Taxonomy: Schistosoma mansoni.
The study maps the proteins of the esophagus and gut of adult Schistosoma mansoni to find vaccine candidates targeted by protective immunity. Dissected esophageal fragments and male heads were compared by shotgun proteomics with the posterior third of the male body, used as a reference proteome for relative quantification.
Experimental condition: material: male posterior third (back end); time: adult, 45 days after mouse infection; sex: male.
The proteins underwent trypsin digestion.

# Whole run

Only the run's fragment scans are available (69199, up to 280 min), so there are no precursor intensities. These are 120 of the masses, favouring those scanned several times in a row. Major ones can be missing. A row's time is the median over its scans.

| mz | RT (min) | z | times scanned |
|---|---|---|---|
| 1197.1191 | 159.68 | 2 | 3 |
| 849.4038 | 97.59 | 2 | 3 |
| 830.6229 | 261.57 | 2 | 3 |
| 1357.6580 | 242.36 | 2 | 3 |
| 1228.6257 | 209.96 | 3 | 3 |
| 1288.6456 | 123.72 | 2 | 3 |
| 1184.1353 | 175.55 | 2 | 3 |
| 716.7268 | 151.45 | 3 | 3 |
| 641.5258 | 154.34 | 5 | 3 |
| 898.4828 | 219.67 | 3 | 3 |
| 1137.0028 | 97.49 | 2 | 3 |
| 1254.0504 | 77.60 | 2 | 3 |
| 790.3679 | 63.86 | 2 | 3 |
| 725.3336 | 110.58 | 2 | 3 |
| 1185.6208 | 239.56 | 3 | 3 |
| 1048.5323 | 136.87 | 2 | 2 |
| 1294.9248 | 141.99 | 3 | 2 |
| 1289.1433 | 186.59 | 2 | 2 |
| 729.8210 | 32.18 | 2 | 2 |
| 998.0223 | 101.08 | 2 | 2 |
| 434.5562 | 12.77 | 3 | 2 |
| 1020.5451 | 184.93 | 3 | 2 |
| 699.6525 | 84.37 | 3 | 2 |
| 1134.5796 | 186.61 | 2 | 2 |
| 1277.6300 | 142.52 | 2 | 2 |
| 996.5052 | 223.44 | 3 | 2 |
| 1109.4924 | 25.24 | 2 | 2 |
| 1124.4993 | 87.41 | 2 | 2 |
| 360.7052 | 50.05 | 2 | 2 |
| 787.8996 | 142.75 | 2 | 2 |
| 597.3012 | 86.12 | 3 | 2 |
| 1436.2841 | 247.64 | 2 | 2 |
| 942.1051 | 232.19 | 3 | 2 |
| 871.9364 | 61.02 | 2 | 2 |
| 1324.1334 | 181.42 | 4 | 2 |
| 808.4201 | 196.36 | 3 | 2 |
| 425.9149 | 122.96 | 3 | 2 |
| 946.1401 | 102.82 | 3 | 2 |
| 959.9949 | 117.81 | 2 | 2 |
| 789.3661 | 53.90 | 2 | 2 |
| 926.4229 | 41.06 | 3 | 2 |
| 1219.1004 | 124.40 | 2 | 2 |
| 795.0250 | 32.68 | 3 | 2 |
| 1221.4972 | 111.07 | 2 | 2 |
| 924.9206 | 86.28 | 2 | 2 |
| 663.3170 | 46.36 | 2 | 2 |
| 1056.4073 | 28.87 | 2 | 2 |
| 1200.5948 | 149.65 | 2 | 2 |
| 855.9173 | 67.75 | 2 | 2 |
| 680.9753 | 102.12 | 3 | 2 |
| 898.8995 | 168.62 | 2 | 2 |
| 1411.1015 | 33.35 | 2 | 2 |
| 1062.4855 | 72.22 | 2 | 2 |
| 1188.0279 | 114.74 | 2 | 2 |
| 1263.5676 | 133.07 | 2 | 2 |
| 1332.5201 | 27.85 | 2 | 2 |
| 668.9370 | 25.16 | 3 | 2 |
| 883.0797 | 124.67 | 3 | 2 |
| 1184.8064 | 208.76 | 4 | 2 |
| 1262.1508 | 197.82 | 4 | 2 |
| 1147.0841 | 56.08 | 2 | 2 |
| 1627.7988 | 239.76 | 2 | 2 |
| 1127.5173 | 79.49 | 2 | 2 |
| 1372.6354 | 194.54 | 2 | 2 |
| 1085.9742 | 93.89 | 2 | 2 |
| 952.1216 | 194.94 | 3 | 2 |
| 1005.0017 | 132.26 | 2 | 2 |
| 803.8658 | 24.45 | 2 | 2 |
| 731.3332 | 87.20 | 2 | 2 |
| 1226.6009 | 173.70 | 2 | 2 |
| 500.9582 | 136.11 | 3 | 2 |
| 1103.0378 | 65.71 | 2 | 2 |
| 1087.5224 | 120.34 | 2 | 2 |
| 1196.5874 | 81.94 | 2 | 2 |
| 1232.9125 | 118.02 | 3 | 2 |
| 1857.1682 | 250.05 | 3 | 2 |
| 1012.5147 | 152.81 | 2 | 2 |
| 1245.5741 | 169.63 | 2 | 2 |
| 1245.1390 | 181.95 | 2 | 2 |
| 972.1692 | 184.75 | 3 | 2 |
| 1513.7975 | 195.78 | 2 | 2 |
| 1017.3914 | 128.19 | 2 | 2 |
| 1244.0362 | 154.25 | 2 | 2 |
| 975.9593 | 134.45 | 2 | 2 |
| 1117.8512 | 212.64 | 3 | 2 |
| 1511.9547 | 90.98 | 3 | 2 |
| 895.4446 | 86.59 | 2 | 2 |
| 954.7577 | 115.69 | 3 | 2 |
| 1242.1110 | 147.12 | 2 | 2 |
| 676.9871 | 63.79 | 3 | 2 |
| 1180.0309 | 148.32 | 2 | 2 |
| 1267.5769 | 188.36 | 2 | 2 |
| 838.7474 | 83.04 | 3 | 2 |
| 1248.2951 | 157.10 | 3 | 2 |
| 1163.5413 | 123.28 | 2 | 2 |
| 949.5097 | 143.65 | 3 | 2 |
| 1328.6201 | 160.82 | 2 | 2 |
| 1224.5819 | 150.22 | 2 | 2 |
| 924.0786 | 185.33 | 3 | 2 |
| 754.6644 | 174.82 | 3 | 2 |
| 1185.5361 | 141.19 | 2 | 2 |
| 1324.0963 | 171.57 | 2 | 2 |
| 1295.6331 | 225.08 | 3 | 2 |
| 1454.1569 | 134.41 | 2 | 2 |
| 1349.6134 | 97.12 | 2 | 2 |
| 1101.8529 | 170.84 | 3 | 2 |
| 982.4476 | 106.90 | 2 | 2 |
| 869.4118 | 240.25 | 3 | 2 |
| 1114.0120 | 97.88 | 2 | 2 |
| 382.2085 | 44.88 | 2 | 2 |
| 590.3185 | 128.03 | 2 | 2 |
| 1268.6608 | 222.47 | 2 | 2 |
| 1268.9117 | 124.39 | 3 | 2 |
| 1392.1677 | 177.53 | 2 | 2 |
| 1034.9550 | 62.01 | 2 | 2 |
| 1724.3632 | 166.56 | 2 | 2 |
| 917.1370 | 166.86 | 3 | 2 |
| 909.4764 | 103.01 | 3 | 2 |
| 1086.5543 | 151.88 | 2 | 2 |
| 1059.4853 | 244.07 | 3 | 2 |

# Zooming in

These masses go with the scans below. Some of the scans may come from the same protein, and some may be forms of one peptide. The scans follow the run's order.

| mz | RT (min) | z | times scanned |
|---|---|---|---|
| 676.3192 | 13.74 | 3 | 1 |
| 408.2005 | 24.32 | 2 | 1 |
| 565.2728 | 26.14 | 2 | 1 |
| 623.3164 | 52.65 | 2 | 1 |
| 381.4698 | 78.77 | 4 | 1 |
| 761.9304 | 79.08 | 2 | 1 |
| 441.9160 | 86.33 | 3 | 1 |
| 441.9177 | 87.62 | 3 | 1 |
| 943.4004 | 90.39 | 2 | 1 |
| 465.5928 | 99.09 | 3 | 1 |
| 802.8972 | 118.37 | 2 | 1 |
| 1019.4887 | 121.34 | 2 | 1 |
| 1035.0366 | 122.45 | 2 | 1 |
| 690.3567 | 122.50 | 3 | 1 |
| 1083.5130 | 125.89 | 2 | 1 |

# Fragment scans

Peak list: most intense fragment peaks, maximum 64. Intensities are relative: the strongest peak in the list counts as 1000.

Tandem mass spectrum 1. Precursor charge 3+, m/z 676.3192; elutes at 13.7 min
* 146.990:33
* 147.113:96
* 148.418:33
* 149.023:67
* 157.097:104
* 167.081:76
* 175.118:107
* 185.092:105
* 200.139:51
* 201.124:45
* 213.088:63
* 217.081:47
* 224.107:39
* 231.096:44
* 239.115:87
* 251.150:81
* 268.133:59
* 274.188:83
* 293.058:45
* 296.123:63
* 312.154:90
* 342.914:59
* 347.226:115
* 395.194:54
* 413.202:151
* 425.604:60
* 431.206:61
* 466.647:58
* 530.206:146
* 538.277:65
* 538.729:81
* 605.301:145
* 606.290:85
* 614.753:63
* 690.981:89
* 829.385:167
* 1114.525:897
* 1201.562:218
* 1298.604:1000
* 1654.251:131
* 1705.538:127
Fragment annotation:
175.12 y1
605.30 y5
829.39 y7
1114.53 y10
1201.56 y11
1298.60 y12
200.14 b2
157.10 int PS-CO
167.08 int PS-H2O
185.09 int PS
213.09 int DP
217.08 int SE
231.10 int ET
530.21 int PSETD
Top hit: AKPSETDPSPSTSHSTNQR
Estimated confidence: fairly high, 90%

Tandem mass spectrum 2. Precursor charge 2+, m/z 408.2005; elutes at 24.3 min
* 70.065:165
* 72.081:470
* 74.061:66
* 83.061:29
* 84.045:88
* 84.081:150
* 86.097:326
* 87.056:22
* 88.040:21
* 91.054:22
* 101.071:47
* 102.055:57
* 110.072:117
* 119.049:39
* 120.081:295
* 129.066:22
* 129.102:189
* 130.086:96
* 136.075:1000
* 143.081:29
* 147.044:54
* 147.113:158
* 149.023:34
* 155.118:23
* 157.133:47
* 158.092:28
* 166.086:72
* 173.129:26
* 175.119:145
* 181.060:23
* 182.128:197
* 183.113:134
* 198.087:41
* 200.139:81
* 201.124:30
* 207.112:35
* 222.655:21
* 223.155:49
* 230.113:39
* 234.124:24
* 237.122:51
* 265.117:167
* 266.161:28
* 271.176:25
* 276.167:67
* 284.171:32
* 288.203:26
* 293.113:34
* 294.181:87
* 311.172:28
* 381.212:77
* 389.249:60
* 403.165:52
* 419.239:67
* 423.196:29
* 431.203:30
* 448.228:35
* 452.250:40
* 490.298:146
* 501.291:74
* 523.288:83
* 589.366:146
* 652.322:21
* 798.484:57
Fragment annotation:
147.11 y1
294.18 y2
381.21 y3
452.25 y4
523.29 y5
293.11 b2
129.10 y1-H2O
130.09 y1-NH3
265.12 a2
230.11 int AAS
84.05 imm. E-H2O
84.08 imm. K-NH3
102.06 imm. E
120.08 imm. F
136.08 imm. Y
Top hit: YEAASFK
Estimated confidence: high, 99%

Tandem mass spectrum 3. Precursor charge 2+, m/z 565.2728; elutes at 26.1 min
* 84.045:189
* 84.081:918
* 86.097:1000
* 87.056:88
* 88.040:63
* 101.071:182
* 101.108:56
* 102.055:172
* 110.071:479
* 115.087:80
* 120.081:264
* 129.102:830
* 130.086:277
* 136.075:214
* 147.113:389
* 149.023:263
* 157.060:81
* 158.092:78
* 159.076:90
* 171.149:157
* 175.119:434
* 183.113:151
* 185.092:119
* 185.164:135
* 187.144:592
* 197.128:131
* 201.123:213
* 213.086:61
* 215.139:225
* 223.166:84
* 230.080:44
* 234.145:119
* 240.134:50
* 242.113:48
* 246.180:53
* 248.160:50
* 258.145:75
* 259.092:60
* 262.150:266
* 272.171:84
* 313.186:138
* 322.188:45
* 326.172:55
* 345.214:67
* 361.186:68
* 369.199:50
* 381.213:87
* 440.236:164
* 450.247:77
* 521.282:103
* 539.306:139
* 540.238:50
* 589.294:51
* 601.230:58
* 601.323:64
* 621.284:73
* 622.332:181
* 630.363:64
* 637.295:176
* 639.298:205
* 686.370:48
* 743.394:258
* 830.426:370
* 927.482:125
Fragment annotation:
175.12 y1
369.20 y3
440.24 y4
539.31 y5
686.37 y6
743.39 y7
830.43 y8
927.48 y9
158.09 y1-NH3
242.11 int PSG
88.04 imm. D
110.07 imm. H
120.08 imm. F
Top hit: SDPSGFVAGHR
Estimated confidence: high, 99%

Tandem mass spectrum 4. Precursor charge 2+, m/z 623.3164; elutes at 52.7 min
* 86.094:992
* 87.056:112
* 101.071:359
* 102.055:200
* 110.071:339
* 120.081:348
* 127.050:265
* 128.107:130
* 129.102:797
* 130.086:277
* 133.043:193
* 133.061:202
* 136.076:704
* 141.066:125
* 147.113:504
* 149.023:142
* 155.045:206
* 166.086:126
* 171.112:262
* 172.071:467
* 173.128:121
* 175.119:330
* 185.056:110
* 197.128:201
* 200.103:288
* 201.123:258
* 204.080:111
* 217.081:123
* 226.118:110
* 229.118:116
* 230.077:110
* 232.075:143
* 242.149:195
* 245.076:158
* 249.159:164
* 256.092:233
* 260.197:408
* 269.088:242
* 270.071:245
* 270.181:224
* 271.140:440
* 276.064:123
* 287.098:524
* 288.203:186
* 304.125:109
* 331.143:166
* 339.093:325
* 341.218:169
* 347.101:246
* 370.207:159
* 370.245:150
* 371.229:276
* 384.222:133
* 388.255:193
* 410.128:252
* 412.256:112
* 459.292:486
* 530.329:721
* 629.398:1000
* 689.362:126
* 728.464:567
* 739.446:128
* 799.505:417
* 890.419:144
Fragment annotation:
147.11 y1
260.20 y2
388.26 y3
459.29 y4
530.33 y5
629.40 y6
728.46 y7
799.51 y8
172.07 b2
287.10 b3
129.10 y1-H2O
130.09 y1-NH3
370.25 y3-H2O
371.23 y3-NH3
155.05 b2-NH3
269.09 b3-H2O
270.07 b3-NH3
171.11 int AV
200.10 int AQ
204.08 int C(+57.02)A-CO
230.08 int ND
232.08 int C(+57.02)A
242.15 int QL
270.18 int AVV
271.14 int AAQ
276.06 int DC(+57.02)
331.14 int C(+57.02)AV
341.22 int AVVA
347.10 int DC(+57.02)A
370.21 int VAAQ
384.22 int AAQL
87.06 imm. N
101.07 imm. Q
133.04 imm. C(cam)
Top hit: GNDC(+57.02)AVVAAQLK
Estimated confidence: high, 99%

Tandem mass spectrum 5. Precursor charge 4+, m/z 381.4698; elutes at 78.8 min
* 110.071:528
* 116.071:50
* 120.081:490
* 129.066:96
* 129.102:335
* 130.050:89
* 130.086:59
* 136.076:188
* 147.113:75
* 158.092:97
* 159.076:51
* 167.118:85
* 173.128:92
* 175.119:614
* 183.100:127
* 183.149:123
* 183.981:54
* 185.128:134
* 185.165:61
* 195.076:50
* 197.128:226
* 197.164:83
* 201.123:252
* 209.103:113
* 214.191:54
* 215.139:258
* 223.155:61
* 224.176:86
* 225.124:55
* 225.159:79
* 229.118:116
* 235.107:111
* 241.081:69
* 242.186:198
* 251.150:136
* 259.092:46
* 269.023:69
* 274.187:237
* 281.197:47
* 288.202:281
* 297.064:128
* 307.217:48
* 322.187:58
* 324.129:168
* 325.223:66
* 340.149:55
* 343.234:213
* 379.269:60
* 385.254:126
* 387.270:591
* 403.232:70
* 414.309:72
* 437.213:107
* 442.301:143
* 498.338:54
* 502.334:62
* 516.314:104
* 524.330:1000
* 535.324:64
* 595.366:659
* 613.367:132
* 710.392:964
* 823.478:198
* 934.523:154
Fragment annotation:
175.12 y1
274.19 y2
387.27 y3
524.33 y4
595.37 y5
710.39 y6
823.48 y7
242.19 b2
343.23 b3
442.30 b4
158.09 y1-NH3
224.18 b2-H2O
225.16 b2-NH3
325.22 b3-H2O
214.19 a2
414.31 a4
173.13 int TV-CO
197.13 int LT-H2O
201.12 int TV
209.10 int AH
215.14 int LT
223.16 int HL-CO
229.12 int VE
241.08 int EE-H2O
251.15 int HL
259.09 int EE
322.19 int AHL
324.13 int DAH
437.21 int IDAH
110.07 imm. H
Top hit: KLTVEEIDAHLVR
Estimated confidence: high, 99%

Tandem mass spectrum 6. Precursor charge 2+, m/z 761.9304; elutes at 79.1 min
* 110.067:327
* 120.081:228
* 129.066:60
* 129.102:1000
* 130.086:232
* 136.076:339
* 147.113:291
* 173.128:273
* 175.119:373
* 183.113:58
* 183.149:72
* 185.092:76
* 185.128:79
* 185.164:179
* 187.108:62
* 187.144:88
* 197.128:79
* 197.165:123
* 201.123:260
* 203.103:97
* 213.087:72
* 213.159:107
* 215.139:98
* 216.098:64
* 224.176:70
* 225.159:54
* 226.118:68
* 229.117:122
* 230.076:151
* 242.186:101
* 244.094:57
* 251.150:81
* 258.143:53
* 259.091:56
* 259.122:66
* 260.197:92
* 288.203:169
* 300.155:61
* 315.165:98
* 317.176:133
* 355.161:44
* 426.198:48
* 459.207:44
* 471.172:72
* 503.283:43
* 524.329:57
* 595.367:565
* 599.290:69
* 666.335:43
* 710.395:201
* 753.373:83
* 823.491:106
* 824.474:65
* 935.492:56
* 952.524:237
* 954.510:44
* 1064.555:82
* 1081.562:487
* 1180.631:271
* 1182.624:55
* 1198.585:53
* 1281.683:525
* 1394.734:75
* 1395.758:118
The same neutral mass as scan 5, in a different charge state and at about the same time. The peaks in common include scan 5's b2, y1, y4, y5 and y6.
Fragment annotation:
175.12 y1
524.33 y4
595.37 y5
710.40 y6
952.52 y8
1081.56 y9
1180.63 y10
1281.68 y11
242.19 b2
935.49 y8-NH3
224.18 b2-H2O
225.16 b2-NH3
300.16 int IDA
459.21 int TVEE
Top hit: KLTVEEIDAHLVR
Estimated confidence: high, 99%

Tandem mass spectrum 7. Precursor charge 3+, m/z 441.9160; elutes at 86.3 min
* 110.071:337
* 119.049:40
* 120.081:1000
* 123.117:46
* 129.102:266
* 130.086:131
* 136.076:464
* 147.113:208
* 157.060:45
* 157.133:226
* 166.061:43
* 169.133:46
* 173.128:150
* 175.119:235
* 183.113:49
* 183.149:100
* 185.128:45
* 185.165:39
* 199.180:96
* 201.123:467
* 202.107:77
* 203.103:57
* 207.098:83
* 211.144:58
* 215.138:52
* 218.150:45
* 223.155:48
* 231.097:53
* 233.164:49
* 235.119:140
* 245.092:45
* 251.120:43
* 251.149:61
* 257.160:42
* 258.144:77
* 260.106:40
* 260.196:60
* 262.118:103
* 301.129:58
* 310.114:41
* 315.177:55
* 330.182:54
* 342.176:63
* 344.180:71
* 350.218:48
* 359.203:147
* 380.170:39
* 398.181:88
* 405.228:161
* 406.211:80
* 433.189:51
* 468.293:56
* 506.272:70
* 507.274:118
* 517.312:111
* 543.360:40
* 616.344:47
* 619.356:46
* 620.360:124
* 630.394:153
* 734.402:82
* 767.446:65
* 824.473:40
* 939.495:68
Fragment annotation:
175.12 y1
517.31 y5
630.39 y6
767.45 y7
824.47 y8
939.50 y9
185.13 b2
257.16 y2-NH3
157.13 a2
110.07 imm. H
Top hit: AISLDGHLSVGVR
Estimated confidence: high, 99%

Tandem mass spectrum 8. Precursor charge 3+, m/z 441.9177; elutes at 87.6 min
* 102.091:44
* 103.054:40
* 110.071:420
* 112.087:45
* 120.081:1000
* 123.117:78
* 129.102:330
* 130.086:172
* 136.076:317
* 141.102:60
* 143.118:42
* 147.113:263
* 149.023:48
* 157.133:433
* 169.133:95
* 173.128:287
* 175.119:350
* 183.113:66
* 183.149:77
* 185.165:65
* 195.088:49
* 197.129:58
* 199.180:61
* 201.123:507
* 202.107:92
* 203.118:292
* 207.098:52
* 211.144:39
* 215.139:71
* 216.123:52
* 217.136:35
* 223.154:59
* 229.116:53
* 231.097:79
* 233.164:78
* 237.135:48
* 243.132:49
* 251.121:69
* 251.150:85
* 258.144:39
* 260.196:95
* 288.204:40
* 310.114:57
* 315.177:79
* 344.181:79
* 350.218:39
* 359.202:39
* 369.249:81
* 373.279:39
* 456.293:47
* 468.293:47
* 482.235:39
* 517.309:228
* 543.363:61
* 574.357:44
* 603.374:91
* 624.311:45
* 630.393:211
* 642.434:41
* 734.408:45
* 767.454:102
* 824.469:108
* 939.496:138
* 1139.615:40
Same precursor as scan 7. The peaks in common include that scan's y1, y5, y6, y7, y8 and y9.
Fragment annotation:
175.12 y1
517.31 y5
630.39 y6
767.45 y7
824.47 y8
939.50 y9
1139.62 y11
157.13 a2
310.11 int DGH
110.07 imm. H
112.09 imm. R-NH3
Top hit: AISLDGHLSVGVR
Estimated confidence: high, 99%

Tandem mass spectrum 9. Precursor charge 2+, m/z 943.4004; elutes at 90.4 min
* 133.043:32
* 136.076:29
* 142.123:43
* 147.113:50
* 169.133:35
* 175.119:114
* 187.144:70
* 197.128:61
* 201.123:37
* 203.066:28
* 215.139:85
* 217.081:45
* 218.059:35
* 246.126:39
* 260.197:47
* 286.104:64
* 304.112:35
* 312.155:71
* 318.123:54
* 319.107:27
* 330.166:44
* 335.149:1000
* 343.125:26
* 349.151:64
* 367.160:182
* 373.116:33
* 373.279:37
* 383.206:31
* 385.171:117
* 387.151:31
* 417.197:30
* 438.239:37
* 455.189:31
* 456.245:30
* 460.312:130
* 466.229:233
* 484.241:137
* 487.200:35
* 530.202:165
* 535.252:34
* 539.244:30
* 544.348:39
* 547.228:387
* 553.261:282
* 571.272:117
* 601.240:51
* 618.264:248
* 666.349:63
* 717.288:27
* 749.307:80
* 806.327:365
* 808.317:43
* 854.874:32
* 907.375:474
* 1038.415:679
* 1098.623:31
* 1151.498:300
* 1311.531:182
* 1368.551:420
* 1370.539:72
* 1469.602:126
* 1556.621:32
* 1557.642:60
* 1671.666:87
Fragment annotation:
175.12 y1
335.15 y2
547.23 y4
618.26 y5
749.31 y6
806.33 y7
907.38 y8
1038.42 y9
1151.50 y10
1311.53 y11
1368.55 y12
1469.60 y13
1556.62 y14
1671.67 y15
215.14 b2
330.17 b3
417.20 b4
318.12 y2-NH3
530.20 y4-NH3
601.24 y5-NH3
197.13 b2-H2O
312.16 b3-H2O
717.29 b7-H2O
187.14 a2
203.07 int DS
217.08 int TD
218.06 int GC(+57.02)
286.10 int TDS-H2O
304.11 int TDS
319.11 int TGC(+57.02)
373.12 int PDC(+57.02)
133.04 imm. C(cam)
Top hit: LTDSTGC(+57.02)IMTGMAPDC(+57.02)R
Estimated confidence: high, 99%

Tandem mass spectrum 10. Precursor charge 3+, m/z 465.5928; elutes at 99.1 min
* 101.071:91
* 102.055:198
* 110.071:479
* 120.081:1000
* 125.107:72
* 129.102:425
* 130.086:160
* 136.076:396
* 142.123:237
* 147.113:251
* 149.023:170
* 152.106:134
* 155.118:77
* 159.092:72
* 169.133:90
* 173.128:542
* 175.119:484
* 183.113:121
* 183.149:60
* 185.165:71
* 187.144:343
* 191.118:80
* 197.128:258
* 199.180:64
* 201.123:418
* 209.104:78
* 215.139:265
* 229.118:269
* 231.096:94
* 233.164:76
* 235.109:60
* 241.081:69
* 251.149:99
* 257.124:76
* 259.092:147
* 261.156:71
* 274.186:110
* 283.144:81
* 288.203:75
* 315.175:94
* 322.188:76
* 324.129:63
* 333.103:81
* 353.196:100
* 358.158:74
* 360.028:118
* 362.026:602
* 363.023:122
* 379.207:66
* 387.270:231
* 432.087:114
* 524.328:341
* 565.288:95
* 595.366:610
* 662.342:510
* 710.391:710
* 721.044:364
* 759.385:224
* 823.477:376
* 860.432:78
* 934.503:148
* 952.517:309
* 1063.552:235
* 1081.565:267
Compared with scan 6, this peptide measures about 128.09 Da lighter. The peaks in common include that scan's y1, y4, y5, y6, y8 and y9.
Fragment annotation:
175.12 y1
274.19 y2
387.27 y3
524.33 y4
595.37 y5
710.39 y6
823.48 y7
952.52 y8
1081.57 y9
215.14 b2
934.50 y8-H2O
1063.55 y9-H2O
197.13 b2-H2O
187.14 a2
322.19 int AHL
324.13 int DAH
358.16 int VEE
102.06 imm. E
110.07 imm. H
Top hit: LTVEEIDAHLVR
Estimated confidence: high, 99%

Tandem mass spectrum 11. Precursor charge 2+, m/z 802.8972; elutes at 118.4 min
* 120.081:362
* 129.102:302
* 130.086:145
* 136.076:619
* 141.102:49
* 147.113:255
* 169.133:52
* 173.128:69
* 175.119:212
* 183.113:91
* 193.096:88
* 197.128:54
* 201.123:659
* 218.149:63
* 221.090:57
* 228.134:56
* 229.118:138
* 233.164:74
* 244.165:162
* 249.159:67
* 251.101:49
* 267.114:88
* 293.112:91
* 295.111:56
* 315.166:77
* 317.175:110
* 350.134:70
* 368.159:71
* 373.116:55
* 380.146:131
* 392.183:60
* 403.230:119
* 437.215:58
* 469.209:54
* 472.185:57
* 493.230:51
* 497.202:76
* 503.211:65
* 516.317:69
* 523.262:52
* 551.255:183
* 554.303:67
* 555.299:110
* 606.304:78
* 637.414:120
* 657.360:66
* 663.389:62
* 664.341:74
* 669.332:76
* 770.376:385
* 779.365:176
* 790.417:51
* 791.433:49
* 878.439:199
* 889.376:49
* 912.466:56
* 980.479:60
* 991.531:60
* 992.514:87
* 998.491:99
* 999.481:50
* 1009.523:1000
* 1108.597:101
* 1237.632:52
Fragment annotation:
175.12 y1
637.41 y5
912.47 y7
1009.52 y8
1108.60 y9
1237.63 y10
368.16 b3
497.20 b4
469.21 a4
350.13 int GYE
373.12 int PC(+57.02)D
392.18 int YEV
472.19 int VPC(+57.02)D
120.08 imm. F
136.08 imm. Y
Top hit: FGYEVPC(+57.02)DVLLHR
Estimated confidence: high, 99%

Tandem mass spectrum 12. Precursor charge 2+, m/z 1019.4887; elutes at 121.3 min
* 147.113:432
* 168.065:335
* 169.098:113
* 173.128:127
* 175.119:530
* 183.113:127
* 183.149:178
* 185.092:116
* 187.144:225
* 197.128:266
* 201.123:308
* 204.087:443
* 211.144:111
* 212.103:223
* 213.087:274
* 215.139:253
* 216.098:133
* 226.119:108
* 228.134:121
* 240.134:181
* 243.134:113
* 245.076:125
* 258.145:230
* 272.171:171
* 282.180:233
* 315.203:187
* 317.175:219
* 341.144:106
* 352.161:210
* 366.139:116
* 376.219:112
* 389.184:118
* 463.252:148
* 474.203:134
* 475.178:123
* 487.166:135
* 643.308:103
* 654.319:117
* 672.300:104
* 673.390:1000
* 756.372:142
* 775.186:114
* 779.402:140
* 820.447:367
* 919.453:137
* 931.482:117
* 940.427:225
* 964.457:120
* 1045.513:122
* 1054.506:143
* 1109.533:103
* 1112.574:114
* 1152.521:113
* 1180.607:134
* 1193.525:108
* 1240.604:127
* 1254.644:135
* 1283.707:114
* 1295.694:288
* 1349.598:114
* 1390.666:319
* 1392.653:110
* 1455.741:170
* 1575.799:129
Fragment annotation:
147.11 y1
376.22 y3
463.25 y4
673.39 y6
215.14 b2
258.15 y2-NH3
931.48 y8-NH3
197.13 b2-H2O
187.14 a2
Top hit: LTNDPDFDTAQFPLSTQK
Estimated confidence: fairly high, 90%

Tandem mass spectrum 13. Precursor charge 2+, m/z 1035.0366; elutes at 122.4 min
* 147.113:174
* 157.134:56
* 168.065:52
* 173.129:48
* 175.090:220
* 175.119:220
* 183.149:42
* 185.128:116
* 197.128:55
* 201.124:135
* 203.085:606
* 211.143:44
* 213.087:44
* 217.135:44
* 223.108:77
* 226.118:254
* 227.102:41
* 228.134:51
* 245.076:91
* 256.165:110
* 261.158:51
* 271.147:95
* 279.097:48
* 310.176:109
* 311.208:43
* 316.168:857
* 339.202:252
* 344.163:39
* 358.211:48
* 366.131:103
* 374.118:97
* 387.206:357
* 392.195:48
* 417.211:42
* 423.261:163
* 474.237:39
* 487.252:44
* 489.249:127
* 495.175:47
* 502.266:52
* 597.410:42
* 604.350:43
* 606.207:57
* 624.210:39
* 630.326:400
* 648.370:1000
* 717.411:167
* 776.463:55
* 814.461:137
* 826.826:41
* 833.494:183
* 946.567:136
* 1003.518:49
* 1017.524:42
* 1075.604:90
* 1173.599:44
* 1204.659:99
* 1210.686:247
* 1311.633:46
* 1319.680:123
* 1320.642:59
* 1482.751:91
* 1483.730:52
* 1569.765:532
Fragment annotation:
147.11 y1
310.18 y2
423.26 y3
648.37 y5
776.46 y6
833.49 y7
946.57 y8
1075.60 y9
1204.66 y10
1319.68 y11
1482.75 y12
1569.77 y13
203.09 b2
316.17 b3
387.21 b4
175.09 a2
157.13 int LA-CO
173.13 int IS-CO
185.13 int LA
201.12 int IS
226.12 int PQ
245.08 int DE
279.10 int YD
339.20 int PQL
366.13 int SYD
374.12 int DEE
502.27 int PQLY
Top hit: AMLAISYDEELGKPQLYK
Estimated confidence: high, 99%

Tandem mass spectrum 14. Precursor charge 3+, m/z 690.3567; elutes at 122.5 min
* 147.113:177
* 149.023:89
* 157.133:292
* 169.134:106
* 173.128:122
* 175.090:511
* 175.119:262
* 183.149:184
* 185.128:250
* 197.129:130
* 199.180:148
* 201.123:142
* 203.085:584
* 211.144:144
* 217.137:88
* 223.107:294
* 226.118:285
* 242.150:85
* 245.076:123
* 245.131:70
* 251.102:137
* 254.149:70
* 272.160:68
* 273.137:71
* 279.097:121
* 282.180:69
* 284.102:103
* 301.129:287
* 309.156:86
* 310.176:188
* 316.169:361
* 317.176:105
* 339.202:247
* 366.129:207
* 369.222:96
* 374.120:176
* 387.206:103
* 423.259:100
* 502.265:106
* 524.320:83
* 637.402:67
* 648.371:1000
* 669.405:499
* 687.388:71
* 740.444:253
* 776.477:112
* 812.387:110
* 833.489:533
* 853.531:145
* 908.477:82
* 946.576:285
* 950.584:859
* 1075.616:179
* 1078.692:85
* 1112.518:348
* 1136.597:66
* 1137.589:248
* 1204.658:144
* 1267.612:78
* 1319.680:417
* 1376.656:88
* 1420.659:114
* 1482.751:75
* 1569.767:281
The same neutral mass as scan 13, in a different charge state and at about the same time. The peaks in common include scan 13's y5, y7, y8, y9, y10, y11, y12 and y13.
Fragment annotation:
147.11 y1
310.18 y2
423.26 y3
648.37 y5
833.49 y7
946.58 y8
1075.62 y9
1204.66 y10
1319.68 y11
1482.75 y12
1569.77 y13
203.09 b2
316.17 b3
387.21 b4
175.09 a2
254.15 int AIS-H2O
272.16 int AIS
339.20 int PQL
366.13 int SYD
374.12 int DEE
502.27 int PQLY
Top hit: AMLAISYDEELGKPQLYK
Estimated confidence: high, 99%

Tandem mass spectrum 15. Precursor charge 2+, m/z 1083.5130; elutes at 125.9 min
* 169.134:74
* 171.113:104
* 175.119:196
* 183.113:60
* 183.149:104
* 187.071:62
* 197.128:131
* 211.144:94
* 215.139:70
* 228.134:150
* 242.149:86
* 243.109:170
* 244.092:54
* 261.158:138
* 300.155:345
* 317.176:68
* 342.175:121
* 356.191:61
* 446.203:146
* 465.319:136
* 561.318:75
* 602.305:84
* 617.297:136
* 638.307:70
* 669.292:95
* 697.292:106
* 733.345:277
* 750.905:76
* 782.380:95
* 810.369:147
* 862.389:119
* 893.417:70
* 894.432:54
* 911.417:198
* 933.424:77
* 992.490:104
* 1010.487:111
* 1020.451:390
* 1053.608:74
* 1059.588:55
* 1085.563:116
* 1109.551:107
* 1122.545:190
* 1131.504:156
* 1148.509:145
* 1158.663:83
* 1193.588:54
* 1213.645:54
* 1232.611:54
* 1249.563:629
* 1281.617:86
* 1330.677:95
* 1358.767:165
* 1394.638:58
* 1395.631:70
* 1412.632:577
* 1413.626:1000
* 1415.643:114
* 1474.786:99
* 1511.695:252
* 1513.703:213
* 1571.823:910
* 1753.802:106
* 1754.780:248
Fragment annotation:
446.20 y4
602.31 y5
733.35 y6
862.39 y7
933.42 y8
1020.45 y9
1148.51 y10
1249.56 y11
1412.63 y12
1511.70 y13
1753.80 y15
171.11 b2
300.16 b3
1131.50 y10-NH3
638.31 b6-NH3
342.18 int NQV
356.19 int INQ
Top hit: IGEINQVYTQSAEMRPLGC(+57.02)
Estimated confidence: high, 99%

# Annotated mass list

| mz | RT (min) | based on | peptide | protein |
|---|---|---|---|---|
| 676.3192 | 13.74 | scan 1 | AKPSETDPSPSTSHSTNQR | Putative scythe/bat3 (A0A3Q0KKY7) |
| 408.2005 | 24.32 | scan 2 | YEAASFK | Proteasome subunit alpha type-6 (A0A3Q0KVA6) |
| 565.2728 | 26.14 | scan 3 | SDPSGFVAGHR | Proteasome subunit alpha type-6 (A0A3Q0KVA6) |
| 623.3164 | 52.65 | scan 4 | GNDC(+57.02)AVVAAQLK | Proteasome subunit alpha type-6 (A0A3Q0KVA6) |
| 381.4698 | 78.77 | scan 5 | KLTVEEIDAHLVR | Proteasome subunit alpha type-6 (A0A3Q0KVA6) |
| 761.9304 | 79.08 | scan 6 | KLTVEEIDAHLVR | Proteasome subunit alpha type-6 (A0A3Q0KVA6) |
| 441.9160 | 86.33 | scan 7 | AISLDGHLSVGVR | Proteasome subunit alpha type-6 (A0A3Q0KVA6) |
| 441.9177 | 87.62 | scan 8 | AISLDGHLSVGVR | Proteasome subunit alpha type-6 (A0A3Q0KVA6) |
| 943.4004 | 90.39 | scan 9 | LTDSTGC(+57.02)IMTGMAPDC(+57.02)R | Proteasome subunit alpha type-6 (A0A3Q0KVA6) |
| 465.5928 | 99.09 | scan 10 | LTVEEIDAHLVR | Proteasome subunit alpha type-6 (A0A3Q0KVA6) |
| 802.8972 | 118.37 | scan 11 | FGYEVPC(+57.02)DVLLHR | Proteasome subunit alpha type-6 (A0A3Q0KVA6) |
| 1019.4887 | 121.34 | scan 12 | LTNDPDFDTAQFPLSTQK | Putative scythe/bat3 (A0A3Q0KKY7) |
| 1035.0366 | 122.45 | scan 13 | AMLAISYDEELGKPQLYK | Proteasome subunit alpha type-6 (A0A3Q0KVA6) |
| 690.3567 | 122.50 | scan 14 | AMLAISYDEELGKPQLYK | Proteasome subunit alpha type-6 (A0A3Q0KVA6) |
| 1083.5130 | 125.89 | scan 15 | IGEINQVYTQSAEMRPLGC(+57.02) | Proteasome subunit alpha type-6 (A0A3Q0KVA6) |

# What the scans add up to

- Scans 1 and 12: 2 peptides of Putative scythe/bat3 (A0A3Q0KKY7). These scans cover residues 187-205 and 1358-1375 of its 1385 residues.
- Scans 2, 3, 4, 5, 6, 7, 8, 9, 10, 11, 13, 14 and 15: 10 peptides of Proteasome subunit alpha type-6 (A0A3Q0KVA6). These scans cover residues 32-56, 73-89, 97-103, 106-166 and 231-243 of its 248 residues.